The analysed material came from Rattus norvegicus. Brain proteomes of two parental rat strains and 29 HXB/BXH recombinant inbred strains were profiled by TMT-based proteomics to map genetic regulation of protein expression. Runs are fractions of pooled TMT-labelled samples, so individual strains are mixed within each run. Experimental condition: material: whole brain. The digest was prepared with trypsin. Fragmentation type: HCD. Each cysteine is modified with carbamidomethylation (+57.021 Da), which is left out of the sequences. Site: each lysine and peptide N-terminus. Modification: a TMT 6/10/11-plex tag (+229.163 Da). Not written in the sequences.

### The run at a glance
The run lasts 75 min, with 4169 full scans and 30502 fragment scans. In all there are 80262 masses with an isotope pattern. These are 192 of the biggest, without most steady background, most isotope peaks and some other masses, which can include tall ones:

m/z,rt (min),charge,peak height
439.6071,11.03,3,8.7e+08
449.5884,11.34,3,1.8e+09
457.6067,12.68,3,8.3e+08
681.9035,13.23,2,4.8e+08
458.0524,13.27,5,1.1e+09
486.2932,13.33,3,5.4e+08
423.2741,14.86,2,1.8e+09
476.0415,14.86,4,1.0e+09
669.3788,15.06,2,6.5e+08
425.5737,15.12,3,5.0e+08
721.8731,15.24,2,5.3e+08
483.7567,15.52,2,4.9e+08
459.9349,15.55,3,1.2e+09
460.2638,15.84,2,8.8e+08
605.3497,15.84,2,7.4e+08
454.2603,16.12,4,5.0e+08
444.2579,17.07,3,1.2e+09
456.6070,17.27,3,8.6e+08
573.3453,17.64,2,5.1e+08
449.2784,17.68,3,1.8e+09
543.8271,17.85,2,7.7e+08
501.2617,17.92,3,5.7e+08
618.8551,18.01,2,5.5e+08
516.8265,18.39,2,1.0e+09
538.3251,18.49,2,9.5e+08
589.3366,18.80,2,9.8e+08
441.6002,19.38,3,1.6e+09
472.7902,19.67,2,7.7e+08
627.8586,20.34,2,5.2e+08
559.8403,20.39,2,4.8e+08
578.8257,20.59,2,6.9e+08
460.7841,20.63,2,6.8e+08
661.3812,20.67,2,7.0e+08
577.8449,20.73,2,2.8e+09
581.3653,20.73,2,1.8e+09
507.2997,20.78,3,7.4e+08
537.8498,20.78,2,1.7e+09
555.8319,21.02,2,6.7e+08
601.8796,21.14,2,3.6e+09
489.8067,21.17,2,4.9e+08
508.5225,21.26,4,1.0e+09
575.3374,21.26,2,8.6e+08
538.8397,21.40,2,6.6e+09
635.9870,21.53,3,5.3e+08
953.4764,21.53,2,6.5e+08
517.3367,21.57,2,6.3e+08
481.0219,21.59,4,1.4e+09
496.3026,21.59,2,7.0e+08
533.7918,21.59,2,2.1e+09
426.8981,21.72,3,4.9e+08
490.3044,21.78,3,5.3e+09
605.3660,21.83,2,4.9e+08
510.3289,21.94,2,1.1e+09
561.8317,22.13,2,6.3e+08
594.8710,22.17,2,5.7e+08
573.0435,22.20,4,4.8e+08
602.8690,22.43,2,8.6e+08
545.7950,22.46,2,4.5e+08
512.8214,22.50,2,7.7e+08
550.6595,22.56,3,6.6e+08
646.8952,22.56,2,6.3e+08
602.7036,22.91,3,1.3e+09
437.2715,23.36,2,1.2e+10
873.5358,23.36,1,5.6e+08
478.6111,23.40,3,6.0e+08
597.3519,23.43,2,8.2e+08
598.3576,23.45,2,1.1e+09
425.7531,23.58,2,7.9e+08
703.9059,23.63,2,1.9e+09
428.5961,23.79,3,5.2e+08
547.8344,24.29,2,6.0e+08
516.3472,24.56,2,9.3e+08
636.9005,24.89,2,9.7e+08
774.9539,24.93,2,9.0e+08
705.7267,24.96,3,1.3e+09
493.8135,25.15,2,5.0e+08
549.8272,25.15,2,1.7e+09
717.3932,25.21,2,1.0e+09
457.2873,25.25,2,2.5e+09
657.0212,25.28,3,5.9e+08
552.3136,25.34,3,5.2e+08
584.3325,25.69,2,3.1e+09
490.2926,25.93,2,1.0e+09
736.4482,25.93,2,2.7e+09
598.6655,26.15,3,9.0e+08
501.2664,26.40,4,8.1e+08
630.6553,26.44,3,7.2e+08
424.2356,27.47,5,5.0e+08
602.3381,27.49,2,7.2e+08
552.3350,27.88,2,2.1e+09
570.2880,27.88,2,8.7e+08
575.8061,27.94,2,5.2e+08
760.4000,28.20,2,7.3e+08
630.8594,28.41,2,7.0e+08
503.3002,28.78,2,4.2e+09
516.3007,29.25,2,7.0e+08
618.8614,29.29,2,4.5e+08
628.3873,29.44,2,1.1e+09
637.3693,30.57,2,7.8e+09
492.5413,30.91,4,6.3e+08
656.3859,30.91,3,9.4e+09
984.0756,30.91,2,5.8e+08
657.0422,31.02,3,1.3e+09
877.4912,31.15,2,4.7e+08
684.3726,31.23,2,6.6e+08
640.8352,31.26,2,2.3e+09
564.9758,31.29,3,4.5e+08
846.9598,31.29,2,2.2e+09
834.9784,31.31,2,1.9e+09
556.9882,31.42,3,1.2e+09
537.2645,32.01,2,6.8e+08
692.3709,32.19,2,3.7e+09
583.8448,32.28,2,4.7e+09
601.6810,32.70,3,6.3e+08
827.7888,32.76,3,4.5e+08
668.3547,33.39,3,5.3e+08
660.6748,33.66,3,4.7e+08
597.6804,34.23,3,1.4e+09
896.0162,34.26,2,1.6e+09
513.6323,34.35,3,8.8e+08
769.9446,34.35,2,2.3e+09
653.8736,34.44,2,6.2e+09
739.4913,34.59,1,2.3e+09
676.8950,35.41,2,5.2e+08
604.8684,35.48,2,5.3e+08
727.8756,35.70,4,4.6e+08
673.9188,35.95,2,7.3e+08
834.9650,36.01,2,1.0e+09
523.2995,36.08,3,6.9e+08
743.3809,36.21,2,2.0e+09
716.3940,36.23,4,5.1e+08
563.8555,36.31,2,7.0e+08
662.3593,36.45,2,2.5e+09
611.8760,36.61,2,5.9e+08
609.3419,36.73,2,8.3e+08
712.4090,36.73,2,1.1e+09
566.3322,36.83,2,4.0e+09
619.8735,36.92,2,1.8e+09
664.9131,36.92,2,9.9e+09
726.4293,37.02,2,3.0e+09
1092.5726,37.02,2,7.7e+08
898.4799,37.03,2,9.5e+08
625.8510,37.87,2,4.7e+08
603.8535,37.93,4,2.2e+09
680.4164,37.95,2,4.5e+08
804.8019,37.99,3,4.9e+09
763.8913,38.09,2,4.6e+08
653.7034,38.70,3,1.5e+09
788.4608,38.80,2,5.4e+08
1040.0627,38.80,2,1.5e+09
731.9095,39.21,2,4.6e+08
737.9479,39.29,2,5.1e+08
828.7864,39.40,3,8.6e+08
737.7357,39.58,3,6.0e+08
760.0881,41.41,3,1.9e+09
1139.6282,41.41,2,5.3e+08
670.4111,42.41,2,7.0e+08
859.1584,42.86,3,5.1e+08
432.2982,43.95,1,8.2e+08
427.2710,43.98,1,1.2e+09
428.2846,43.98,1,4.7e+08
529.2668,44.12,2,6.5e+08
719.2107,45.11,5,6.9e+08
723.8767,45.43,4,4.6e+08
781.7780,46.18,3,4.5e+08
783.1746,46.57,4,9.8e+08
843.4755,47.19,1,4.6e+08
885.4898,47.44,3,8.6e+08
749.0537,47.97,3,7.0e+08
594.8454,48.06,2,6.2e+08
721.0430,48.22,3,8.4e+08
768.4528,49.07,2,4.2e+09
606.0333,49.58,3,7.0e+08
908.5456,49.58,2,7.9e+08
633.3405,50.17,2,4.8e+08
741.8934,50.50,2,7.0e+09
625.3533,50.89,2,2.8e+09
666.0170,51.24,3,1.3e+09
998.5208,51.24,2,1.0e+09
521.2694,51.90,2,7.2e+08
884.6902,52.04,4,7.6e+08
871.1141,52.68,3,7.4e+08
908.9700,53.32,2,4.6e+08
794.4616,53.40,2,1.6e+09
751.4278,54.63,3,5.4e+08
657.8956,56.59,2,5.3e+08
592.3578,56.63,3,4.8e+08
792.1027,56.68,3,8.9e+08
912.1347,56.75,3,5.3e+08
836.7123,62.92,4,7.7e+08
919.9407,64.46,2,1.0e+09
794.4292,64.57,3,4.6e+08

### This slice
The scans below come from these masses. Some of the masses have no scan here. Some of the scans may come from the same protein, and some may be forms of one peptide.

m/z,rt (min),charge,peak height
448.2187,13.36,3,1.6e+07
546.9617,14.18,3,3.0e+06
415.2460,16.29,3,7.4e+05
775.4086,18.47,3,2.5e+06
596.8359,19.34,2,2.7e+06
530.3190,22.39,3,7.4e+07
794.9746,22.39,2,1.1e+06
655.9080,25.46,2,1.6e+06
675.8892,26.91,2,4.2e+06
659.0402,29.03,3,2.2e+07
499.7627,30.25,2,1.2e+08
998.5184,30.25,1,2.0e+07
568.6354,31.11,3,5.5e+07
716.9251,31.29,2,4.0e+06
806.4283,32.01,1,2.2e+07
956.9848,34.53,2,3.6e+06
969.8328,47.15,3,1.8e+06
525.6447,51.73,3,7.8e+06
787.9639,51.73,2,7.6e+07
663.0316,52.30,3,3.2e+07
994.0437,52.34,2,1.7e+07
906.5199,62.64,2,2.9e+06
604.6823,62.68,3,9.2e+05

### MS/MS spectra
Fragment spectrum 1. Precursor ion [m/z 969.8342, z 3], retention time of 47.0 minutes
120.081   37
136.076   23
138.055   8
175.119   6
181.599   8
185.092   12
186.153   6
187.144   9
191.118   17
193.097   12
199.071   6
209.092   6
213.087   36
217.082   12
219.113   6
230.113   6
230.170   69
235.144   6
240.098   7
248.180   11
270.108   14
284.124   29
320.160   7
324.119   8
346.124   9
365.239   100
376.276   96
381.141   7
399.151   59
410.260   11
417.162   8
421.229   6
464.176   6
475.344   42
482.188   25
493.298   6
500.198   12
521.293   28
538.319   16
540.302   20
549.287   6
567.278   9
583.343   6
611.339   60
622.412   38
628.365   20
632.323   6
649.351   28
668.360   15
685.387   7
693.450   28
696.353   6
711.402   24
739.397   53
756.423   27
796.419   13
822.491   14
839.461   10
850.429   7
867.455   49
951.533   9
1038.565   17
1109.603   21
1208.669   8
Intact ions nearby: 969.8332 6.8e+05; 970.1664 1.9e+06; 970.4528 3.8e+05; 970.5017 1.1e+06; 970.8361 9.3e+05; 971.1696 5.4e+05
Annotation: immonium F at 120.081, immonium Y at 136.076, tag ion at 230.170, PDA internal at 284.124, GYV internal at 320.160, SEE internal at 346.124, y1 at 376.276, PDAD internal at 399.151, ASEE internal at 417.162, y2 at 475.344, PDADT internal at 500.198, a3 at 583.343, b3 at 611.339, y3 at 622.412, y4 at 693.450, a4 at 711.402, b4 at 739.397, y5 at 822.491, a5 at 839.461, b5-NH3 at 850.429, b5 at 867.455, y6 at 951.533, y7 at 1038.565, y8 at 1109.603, y9 at 1208.669
Peptide call: AFYQQPDADTIGYVASEEAFVK
Assignment confidence: 0.99
Other contenders: none close

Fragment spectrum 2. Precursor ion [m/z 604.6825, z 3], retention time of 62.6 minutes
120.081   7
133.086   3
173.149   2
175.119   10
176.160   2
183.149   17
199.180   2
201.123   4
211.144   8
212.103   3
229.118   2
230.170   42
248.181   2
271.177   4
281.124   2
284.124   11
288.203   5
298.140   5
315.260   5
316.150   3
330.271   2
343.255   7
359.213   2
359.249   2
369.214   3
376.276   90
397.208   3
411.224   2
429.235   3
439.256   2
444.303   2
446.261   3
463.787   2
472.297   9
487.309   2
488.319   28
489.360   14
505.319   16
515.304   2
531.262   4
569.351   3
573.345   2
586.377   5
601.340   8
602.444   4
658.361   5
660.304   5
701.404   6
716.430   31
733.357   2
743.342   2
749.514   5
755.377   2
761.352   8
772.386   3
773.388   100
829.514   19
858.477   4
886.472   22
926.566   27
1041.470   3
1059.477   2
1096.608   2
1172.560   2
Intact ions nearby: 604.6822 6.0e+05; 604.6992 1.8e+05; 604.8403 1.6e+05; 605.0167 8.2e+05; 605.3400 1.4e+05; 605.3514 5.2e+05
Annotation: y1 at 175.119, LP-CO internal at 183.149, SL internal at 201.123, LP internal at 211.144, DL internal at 229.118, tag ion at 230.170, y2-NH3 at 271.177, y2 at 288.203, IDS-H2O internal at 298.140, a1 at 315.260, IDS internal at 316.150, b1 at 343.255, LIDS internal at 429.235, DLPL internal at 439.256, a2 at 444.303, y8++ at 463.787, b2 at 472.297, y4 at 488.319, a3 at 573.345, b3 at 601.340, b4 at 658.361, y6 at 716.430, b5-H2O at 755.377, b5 at 773.388, y7 at 829.514, a6 at 858.477, b6 at 886.472, y8 at 926.566, b8 at 1096.608
Peptide call: IEEGDLPLIDSLIR
Assignment confidence: 0.99
Other contenders: none close

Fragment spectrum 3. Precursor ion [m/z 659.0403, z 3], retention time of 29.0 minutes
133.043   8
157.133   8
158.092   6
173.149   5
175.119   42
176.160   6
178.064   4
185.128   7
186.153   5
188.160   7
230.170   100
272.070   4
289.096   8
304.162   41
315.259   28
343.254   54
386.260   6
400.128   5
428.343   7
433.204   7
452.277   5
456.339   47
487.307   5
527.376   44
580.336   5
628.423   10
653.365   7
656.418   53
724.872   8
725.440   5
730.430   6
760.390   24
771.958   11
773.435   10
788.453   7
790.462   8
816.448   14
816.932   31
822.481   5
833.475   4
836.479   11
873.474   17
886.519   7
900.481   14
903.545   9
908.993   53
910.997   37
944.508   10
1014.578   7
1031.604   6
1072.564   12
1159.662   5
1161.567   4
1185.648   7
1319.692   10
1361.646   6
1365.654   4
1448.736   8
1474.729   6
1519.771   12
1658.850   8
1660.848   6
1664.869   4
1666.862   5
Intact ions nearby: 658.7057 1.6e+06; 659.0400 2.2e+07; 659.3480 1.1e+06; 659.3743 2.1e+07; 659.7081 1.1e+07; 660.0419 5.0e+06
Annotation: immonium C(cam) at 133.043, IA-CO internal at 157.133, y1-NH3 at 158.092, y1 at 175.119, IA internal at 185.128, tag ion at 230.170, CQ internal at 289.096, y2 at 304.162, a1 at 315.259, b1 at 343.254, a2 at 428.343, y3 at 433.204, y5++ at 452.277, b2 at 456.339, KE internal at 487.307, b3 at 527.376, y7++ at 580.336, a4 at 628.423, prec-NH3+++ at 653.365, b4 at 656.418, y9++ at 724.872, y10++ at 760.390, b9++ at 771.958, y4-NH3 at 773.435, a5 at 788.453, y4 at 790.462, b5 at 816.448, y11++ at 816.932, b10++ at 836.479, y5-NH3 at 886.519, y5 at 903.545, b6 at 944.508, y6-NH3 at 1014.578, y6 at 1031.604, b7 at 1072.564, y7 at 1159.662, b8 at 1185.648, y8 at 1319.692, y9 at 1448.736, y10 at 1519.771
Peptide call: LIAECQQLKEER
Assignment confidence: 0.99
Other contenders: none close

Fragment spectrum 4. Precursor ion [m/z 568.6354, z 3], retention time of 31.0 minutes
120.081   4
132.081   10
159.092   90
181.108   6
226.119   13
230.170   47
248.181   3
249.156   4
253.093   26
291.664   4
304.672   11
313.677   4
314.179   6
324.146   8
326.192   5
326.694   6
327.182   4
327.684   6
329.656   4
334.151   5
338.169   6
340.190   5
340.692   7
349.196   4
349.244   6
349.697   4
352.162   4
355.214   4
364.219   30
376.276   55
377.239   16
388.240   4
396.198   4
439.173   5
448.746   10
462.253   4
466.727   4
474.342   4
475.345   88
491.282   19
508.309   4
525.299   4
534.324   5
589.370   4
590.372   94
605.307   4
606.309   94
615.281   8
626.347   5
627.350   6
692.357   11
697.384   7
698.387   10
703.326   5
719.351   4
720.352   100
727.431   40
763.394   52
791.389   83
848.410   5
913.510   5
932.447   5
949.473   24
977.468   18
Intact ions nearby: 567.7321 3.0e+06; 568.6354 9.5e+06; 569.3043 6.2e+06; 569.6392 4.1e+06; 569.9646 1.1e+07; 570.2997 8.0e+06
Annotation: immonium F at 120.081, immonium W at 159.092, tag ion at 230.170, HD internal at 253.093, WH internal at 324.146, a1 at 349.244, HDV internal at 352.162, y4-H2O++ at 355.214, y4++ at 364.219, y1 at 376.276, b1 at 377.239, WHD internal at 439.173, y5-NH3++ at 448.746, y2 at 475.345, b2 at 491.282, y3 at 590.372, b3 at 606.309, b8++ at 615.281, a4 at 692.357, b4-NH3 at 703.326, b4 at 720.352, y4 at 727.431, a5 at 763.394, b5 at 791.389, y5 at 913.510, a6 at 949.473, b6 at 977.468
Peptide call: FNDNAWHDVK
Assignment confidence: 0.99
Other contenders: none close

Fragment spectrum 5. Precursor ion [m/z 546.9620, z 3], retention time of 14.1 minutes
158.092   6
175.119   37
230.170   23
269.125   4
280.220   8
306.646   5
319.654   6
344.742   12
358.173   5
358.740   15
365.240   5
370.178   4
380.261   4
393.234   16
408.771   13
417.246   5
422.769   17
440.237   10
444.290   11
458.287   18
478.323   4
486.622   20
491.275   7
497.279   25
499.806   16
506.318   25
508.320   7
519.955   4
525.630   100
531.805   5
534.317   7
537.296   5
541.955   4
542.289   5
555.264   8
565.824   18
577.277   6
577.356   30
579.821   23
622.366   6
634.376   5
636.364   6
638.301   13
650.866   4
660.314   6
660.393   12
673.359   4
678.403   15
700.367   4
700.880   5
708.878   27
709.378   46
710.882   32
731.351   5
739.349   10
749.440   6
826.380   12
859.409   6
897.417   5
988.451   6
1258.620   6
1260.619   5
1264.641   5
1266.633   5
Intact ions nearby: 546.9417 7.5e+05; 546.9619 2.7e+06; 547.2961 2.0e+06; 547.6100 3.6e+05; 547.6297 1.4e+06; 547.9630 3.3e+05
Annotation: y1-NH3 at 158.092, y1 at 175.119, tag ion at 230.170, b2++ at 358.740, y3 at 417.246, b3++ at 422.769, b4++ at 458.287, prec-CH4SO+++ at 525.630, b5++ at 531.805, y4 at 577.277, y5-CH4SO at 660.314, y6-CH4SO at 731.351, y7-CH4SO at 859.409, y8-CH4SO at 988.451
Peptide call: KEQAM(ox)CLER
Assignment confidence: 0.90
Other contenders: none close

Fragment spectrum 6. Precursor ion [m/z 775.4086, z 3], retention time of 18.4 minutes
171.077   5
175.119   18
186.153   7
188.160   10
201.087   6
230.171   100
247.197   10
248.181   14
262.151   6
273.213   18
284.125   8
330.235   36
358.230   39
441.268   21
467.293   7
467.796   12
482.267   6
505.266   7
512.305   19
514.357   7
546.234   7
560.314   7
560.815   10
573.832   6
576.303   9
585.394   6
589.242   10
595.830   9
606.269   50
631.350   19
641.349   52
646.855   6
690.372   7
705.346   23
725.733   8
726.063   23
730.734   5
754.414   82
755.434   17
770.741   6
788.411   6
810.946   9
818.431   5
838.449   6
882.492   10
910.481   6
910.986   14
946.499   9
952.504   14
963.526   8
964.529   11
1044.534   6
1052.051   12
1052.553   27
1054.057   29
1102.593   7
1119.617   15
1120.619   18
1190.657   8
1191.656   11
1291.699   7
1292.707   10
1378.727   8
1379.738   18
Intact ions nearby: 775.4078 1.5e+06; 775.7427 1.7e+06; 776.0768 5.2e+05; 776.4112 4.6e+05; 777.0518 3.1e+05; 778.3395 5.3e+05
Annotation: y1 at 175.119, tag ion at 230.171, y2 at 262.151, a1 at 330.235, b1 at 358.230, b2-CH4SO at 441.268, y6++ at 482.267, b2 at 505.266, b3-CH4SO at 512.305, GVK internal at 514.357, y8++ at 560.314, y8++ M+1 at 560.815, b3 at 576.303, AGVK internal at 585.394, y5-NH3 at 589.242, y9++ at 595.830, y5 at 606.269, b4-CH4SO at 641.349, b4 at 705.346, b5 at 818.431, b6-CH4SO at 882.492, y15++ at 910.481, b6 at 946.499, y6 at 963.526, y8-NH3 at 1102.593, y8 at 1119.617, y8 M+1 at 1120.619, y9 at 1190.657, y9 M+1 at 1191.656, y10 at 1291.699, y10 M+1 at 1292.707, y11 at 1378.727
Peptide call: QM(ox)AEIQSTAGVKPSCSR
Assignment confidence: 0.99
Other contenders: none close

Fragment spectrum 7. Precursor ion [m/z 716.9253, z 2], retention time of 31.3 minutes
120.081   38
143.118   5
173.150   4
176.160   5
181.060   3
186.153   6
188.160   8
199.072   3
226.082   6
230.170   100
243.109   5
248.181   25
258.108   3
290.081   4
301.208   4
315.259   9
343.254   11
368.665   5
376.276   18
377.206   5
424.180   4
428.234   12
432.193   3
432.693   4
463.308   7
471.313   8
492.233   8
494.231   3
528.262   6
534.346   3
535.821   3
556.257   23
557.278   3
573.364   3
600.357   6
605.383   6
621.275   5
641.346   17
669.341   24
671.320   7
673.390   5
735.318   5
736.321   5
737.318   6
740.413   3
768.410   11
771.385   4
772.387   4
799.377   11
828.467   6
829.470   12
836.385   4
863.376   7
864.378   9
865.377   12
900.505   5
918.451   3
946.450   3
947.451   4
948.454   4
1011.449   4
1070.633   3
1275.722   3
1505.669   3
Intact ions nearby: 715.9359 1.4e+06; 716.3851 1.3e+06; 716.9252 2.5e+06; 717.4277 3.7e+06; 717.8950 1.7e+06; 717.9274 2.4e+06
Annotation: tag ion at 230.170, a1 at 315.259, b1 at 343.254, y1 at 376.276, y2 at 463.308, b2 at 471.313, y3 at 534.346, b3 at 600.357, y4 at 605.383, b5 at 828.467
Peptide call: LQELDAASK
Assignment confidence: 0.90
Other contenders: none close

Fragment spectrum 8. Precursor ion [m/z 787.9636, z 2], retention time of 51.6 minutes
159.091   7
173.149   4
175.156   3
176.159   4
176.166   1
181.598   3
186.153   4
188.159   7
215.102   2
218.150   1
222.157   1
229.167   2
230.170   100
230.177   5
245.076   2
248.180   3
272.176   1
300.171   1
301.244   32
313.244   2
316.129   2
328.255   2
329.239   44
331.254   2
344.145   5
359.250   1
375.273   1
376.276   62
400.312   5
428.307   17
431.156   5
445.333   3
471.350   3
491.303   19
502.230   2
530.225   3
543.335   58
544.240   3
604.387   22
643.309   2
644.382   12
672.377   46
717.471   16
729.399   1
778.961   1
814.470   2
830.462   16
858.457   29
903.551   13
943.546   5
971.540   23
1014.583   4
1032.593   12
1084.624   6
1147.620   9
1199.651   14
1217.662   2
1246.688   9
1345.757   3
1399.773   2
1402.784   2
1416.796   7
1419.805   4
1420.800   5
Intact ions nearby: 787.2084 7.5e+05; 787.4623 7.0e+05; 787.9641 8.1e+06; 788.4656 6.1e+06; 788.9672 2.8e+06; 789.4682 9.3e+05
Annotation: immonium W at 159.091, VD internal at 215.102, tag ion at 230.170, DE internal at 245.076, WL-CO internal at 272.176, WL internal at 300.171, a1 at 301.244, EW internal at 316.129, b1 at 329.239, VDE internal at 344.145, y1-NH3 at 359.250, y1 at 376.276, a2 at 400.312, b2 at 428.307, DEW internal at 431.156, y2 at 491.303, VDEW internal at 530.225, b3 at 543.335, DEWL internal at 544.240, y3 at 604.387, a4 at 644.382, b4 at 672.377, y4 at 717.471, prec-H2O++ at 778.961, a5 at 830.462, b5 at 858.457, y5 at 903.551, a6 at 943.546, b6 at 971.540, y6-H2O at 1014.583, y6 at 1032.593, b7 at 1084.624, y7 at 1147.620, b8 at 1199.651, y8 at 1246.688
Peptide call: VVDEWLLDK
Assignment confidence: 0.99
Other contenders: none close

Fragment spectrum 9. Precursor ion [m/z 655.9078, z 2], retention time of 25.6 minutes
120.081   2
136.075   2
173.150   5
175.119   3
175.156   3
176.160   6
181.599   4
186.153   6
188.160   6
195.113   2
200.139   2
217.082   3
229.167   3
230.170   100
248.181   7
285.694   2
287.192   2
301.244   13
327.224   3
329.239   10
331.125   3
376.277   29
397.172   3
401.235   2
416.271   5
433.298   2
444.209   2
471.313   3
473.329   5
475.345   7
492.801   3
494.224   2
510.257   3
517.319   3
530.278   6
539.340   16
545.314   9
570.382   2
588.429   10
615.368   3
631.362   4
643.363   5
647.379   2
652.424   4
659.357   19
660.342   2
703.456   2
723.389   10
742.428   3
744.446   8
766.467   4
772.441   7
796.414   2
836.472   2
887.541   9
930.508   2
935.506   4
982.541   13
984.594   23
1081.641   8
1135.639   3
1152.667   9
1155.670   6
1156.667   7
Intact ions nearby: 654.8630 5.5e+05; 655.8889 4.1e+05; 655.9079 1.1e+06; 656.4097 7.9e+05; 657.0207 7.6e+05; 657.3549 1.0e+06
Annotation: tag ion at 230.170, b1 at 327.224, y1 at 376.277, PPSD internal at 397.172, y2 at 475.345, y7++ at 492.801, PPSDI internal at 510.257, y3 at 588.429, y4 at 703.456, b5 at 723.389, b6 at 836.472, y6 at 887.541, y7 at 984.594
Peptide call: PPPSDIVK
Assignment confidence: 0.99
Other contenders: none close
Another precursor seems to contribute: VSENIYK [z=2] - b2 at 416.271, y2 at 539.340, b3 at 545.314, y3 at 652.424, b4 at 659.357, y4 at 766.467, b5 at 772.441, b6 at 935.506, y6 at 982.541

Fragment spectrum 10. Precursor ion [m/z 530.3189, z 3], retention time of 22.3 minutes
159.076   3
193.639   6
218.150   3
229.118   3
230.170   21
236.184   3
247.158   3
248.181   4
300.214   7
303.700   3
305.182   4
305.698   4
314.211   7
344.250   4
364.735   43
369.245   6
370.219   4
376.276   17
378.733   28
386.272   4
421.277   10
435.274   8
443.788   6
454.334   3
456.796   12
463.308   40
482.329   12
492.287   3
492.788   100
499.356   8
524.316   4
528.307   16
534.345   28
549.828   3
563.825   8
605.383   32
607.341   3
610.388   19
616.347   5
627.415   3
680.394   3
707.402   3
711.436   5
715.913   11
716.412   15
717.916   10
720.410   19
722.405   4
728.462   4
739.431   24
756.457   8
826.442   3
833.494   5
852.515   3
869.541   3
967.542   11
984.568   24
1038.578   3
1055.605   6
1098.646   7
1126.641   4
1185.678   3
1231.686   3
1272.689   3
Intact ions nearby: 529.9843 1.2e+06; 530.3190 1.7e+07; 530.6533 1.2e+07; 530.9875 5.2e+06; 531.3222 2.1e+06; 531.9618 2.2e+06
Relative to scan 7, the neutral mass is about 156.10 Da heavier. The peaks in common include that scan's y1, y2, y3 and y4. Shifted by that mass: that scan's b1 to 499.356 (b2 here), b2 to 627.415 (b3 here), b3 to 756.457 (b4 here), b5 to 984.568 (b6 here).
Annotation: AS internal at 159.076, b1++ at 193.639, LD internal at 229.118, tag ion at 230.170, b3-NH3++ at 305.698, b3++ at 314.211, b4-NH3++ at 370.219, y1 at 376.276, b4++ at 378.733, b1 at 386.272, b5++ at 435.274, y2 at 463.308, b2-NH3 at 482.329, b6++ at 492.788, b2 at 499.356, prec-H2O+++ at 524.316, b7++ at 528.307, y3 at 534.345, b8++ at 563.825, y4 at 605.383, b9++ at 607.341, b3-NH3 at 610.388, b3 at 627.415, y5 at 720.410, a4 at 728.462, b4-NH3 at 739.431, b4 at 756.457, y6 at 833.494, b5-NH3 at 852.515, b5 at 869.541, b6-NH3 at 967.542, b6 at 984.568, b7-NH3 at 1038.578, b7 at 1055.605, a8 at 1098.646, b8 at 1126.641, y9-H2O at 1185.678
Peptide call: RLQELDAASK
Assignment confidence: 0.99
Other contenders: none close

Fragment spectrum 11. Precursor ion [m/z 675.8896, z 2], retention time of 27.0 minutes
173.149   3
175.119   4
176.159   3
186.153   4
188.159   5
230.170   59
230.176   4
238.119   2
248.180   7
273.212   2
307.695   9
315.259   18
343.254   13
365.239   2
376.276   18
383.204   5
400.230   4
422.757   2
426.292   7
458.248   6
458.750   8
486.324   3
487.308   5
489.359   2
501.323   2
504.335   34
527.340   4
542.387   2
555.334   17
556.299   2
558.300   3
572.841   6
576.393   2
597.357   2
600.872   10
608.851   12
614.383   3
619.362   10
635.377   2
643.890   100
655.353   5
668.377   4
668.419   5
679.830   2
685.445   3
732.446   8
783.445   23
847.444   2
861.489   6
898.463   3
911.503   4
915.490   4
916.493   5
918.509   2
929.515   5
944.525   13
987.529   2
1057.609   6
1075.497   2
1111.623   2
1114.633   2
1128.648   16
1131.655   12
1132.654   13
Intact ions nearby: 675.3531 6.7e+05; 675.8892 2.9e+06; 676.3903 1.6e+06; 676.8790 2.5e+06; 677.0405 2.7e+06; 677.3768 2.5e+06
Annotation: tag ion at 230.170, a1 at 315.259, b1 at 343.254, y1 at 376.276, b2-CH4SO at 426.292, y2-H2O at 486.324, y2-NH3 at 487.308, y2 at 504.335, b3-CH4SO at 555.334, y3 at 619.362, prec-CH4SO++ at 643.890, b4-CH4SO at 668.419, y4 at 732.446, b5-CH4SO at 783.445, b5 at 847.444, y5 at 861.489, b6-CH4SO at 911.503, y6-CH4SO at 944.525
Peptide call: LM(ox)EIDQK
Assignment confidence: 0.99
Other contenders: none close

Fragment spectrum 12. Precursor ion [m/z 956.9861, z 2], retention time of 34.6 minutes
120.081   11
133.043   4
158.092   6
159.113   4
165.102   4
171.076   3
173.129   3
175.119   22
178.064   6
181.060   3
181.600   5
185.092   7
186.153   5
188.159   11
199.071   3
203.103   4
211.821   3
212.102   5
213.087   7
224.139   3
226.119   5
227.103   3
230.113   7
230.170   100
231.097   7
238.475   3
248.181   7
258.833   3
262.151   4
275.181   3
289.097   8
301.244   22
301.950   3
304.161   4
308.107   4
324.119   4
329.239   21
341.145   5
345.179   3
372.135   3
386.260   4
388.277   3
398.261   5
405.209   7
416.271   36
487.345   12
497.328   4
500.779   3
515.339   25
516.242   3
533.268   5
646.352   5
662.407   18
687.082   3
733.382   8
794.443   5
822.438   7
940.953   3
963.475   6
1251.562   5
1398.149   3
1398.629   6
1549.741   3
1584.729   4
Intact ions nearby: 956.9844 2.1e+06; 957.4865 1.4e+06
Annotation: immonium F at 120.081, immonium C(cam) at 133.043, y1-NH3 at 158.092, y1 at 175.119, TE-CO internal at 203.103, QT-H2O internal at 212.102, TE-H2O internal at 213.087, QT internal at 230.113, tag ion at 230.170, TE internal at 231.097, CQ internal at 289.097, a1 at 301.244, y2 at 304.161, FC internal at 308.107, b1 at 329.239, a2 at 388.277, b2-H2O at 398.261, y3 at 405.209, b2 at 416.271, a3 at 487.345, b3-H2O at 497.328, b3 at 515.339, y4-NH3 at 516.242, y4 at 533.268, y5 at 646.352, b4 at 662.407, y6 at 733.382, a5 at 794.443, b5 at 822.438, y8 at 963.475, y10 at 1251.562, y11 at 1398.629, y13 at 1584.729
Peptide call: VSVFCQTESIQTER
Assignment confidence: 0.99
Other contenders: none close

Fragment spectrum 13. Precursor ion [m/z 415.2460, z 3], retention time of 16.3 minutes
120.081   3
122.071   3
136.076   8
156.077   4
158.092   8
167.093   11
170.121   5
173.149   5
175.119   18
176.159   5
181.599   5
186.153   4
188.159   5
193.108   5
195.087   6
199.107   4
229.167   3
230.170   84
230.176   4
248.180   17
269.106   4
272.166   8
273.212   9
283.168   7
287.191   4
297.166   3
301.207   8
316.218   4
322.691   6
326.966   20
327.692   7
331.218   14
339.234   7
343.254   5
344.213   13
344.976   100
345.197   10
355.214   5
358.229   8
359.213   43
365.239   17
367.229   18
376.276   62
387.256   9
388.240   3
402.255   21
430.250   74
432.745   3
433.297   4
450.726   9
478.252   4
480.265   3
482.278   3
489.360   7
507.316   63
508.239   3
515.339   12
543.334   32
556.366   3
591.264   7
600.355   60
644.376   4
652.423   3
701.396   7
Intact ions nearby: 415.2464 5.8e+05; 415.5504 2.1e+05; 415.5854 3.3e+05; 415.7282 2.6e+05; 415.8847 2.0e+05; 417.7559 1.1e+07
Annotation: GH-CO internal at 167.093, GH internal at 195.087, tag ion at 230.170, HM internal at 269.106, y5+++ at 272.166, y3++ at 322.691, a1 at 331.218, b1 at 359.213, y1 at 376.276, a2 at 402.255, b2 at 430.250, y2 at 507.316, a3 at 515.339, b3 at 543.334, b4 at 600.355, y3 at 644.376, y4 at 701.396
Peptide call: EAIGHMK
Assignment confidence: 0.99
Other contenders: none close

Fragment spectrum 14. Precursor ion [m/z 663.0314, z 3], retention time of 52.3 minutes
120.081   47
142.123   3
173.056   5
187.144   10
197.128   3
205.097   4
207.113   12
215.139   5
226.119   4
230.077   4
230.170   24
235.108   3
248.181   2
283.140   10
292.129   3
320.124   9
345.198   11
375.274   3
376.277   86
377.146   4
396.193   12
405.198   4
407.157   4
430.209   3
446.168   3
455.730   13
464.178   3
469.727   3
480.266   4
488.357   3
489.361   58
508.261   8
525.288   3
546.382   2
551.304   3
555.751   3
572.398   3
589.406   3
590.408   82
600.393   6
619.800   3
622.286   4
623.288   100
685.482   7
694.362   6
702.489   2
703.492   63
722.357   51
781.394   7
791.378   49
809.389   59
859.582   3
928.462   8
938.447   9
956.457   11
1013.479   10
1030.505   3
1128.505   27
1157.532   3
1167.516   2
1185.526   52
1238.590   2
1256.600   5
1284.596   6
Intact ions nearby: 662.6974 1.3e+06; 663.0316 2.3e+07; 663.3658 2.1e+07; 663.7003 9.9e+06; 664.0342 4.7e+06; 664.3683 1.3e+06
Annotation: immonium F at 120.081, GD internal at 173.056, LT-CO internal at 187.144, LT-H2O internal at 197.128, FG internal at 205.097, SF-CO internal at 207.113, LT internal at 215.139, GDG internal at 230.077, tag ion at 230.170, SF internal at 235.108, SFG internal at 292.129, FGD internal at 320.124, b1 at 345.198, y1 at 376.277, FGDG internal at 377.146, SFGD internal at 407.157, a2 at 480.266, y2 at 489.361, b2 at 508.261, y3-H2O at 572.398, y3 at 590.408, b3 at 623.288, y4-H2O at 685.482, a4 at 694.362, y4 at 703.492, b4 at 722.357, a5 at 781.394, b5-H2O at 791.378, b5 at 809.389, y6 at 859.582, a6 at 928.462, b6-H2O at 938.447, b6 at 956.457, b7 at 1013.479, b8 at 1128.505, a9 at 1157.532, b9-H2O at 1167.516, b9 at 1185.526, a10 at 1256.600, b10 at 1284.596
Peptide call: DYDVSFGDGVLTIK
Assignment confidence: 0.99
Other contenders: none close

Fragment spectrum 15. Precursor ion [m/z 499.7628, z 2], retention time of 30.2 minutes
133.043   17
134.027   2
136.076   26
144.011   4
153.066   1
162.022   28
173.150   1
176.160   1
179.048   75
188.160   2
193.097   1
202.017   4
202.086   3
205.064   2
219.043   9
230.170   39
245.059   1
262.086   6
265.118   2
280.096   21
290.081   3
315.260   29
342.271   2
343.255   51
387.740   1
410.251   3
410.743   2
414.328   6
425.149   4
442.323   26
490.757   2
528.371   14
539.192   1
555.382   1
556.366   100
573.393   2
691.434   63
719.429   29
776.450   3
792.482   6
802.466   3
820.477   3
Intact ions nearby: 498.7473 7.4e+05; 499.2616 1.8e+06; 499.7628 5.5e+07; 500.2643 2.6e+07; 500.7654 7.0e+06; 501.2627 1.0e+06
Annotation: immonium Y at 136.076, y2-H2O at 205.064, tag ion at 230.170, y3-H2O at 262.086, y3 at 280.096, prec-H2O++ at 490.757, a4 at 691.434, b4 at 719.429, b5 at 776.450
Peptide call: YINVGM(ox)G
Assignment confidence: 0.90
Other contenders: none close

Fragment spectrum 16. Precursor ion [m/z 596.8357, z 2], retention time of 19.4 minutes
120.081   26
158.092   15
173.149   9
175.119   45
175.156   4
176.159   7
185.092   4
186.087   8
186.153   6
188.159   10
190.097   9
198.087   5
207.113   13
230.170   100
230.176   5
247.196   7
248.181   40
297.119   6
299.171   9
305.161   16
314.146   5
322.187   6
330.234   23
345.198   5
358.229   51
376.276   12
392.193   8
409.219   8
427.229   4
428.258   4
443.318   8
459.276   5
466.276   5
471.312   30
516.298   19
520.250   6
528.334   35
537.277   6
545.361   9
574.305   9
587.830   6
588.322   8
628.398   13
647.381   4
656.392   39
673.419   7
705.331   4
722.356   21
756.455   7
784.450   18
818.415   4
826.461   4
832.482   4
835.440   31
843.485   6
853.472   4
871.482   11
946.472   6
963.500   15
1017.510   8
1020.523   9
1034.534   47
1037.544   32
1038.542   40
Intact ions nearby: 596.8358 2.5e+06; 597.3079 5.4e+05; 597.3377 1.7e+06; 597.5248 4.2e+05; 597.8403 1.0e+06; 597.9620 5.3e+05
Annotation: immonium F at 120.081, y1-NH3 at 158.092, y1 at 175.119, GQ internal at 186.087, tag ion at 230.170, LGQ internal at 299.171, y2-NH3 at 305.161, GQQ internal at 314.146, y2 at 322.187, a1 at 330.234, b1 at 358.229, y3-NH3 at 392.193, y3 at 409.219, LGQQ internal at 427.229, a2 at 443.318, b2 at 471.312, y4-NH3 at 520.250, b3 at 528.334, y4 at 537.277, prec-H2O++ at 587.830, prec-NH3++ at 588.322, a4 at 628.398, b4 at 656.392, y6-NH3 at 705.331, y6 at 722.356, a5 at 756.455, b5 at 784.450, y7-NH3 at 818.415, y7 at 835.440, a6 at 843.485, b6-H2O at 853.472, b6 at 871.482
Peptide call: QLGQQSFR
Assignment confidence: 0.99
Other contenders: none close

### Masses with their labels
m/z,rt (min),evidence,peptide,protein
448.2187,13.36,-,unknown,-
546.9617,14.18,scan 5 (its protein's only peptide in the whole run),KEQAM(ox)CLER,Adcyap1r1 (rests on one peptide)
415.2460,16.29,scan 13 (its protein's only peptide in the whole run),EAIGHMK,Pus10 (rests on one peptide)
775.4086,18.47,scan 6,QM(ox)AEIQSTAGVKPSCSR,Nrxn1
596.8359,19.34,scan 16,QLGQQSFR,Sik3
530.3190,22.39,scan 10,RLQELDAASK,Cltb
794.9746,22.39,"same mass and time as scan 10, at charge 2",RLQELDAASK,Cltb
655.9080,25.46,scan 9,PPPSDIVK,Elmo1
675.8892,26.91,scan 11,LM(ox)EIDQK,Elmo1
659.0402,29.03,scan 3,LIAECQQLKEER,Sik3
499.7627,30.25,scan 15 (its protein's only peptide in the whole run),YINVGM(ox)G,Apeg3 (rests on one peptide)
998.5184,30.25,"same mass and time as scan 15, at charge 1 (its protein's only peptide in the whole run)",YINVGM(ox)G,Apeg3 (rests on one peptide)
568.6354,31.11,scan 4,FNDNAWHDVK,Nrxn1 (or a close relative)
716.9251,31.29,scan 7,LQELDAASK,Cltb
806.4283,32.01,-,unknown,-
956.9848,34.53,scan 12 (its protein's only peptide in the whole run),VSVFCQTESIQTER,Cttnbp2nl (rests on one peptide)
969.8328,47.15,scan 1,AFYQQPDADTIGYVASEEAFVK,Cltb
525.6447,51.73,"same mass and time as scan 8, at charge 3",VVDEWLLDK,Nrxn1 (or a close relative)
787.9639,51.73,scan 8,VVDEWLLDK,Nrxn1 (or a close relative)
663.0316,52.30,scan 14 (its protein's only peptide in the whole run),DYDVSFGDGVLTIK,Fxn (rests on one peptide)
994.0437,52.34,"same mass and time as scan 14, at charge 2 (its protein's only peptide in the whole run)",DYDVSFGDGVLTIK,Fxn (rests on one peptide)
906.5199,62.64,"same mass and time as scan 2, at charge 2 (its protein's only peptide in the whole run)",IEEGDLPLIDSLIR,Saal1 (rests on one peptide)
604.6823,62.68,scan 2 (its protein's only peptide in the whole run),IEEGDLPLIDSLIR,Saal1 (rests on one peptide)

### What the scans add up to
- Scans 1, 7 and 10: 3 peptides of Clathrin light chain B (Cltb, P08082). These scans cover residues 113-122 and 160-181 of its 229 residues.
- Scans 3 and 16: 2 peptides of Serine/threonine-protein kinase SIK3 (Sik3, M0RD40). These scans cover residues 329-340 and 630-637 of its 1369 residues.
- Scans 4, 6 and 8: 3 peptides of Neurexin-1 (Nrxn1, Q63372). These scans cover residues 378-387, 681-697 and 1284-1292 of its 1530 residues. 2 of the peptides could also come from a close relative.
- Scans 9 and 11: 2 peptides of Engulfment and cell motility 1 (Elmo1, G8CYZ7). These scans cover residues 2-9 and 21-27 of its 742 residues.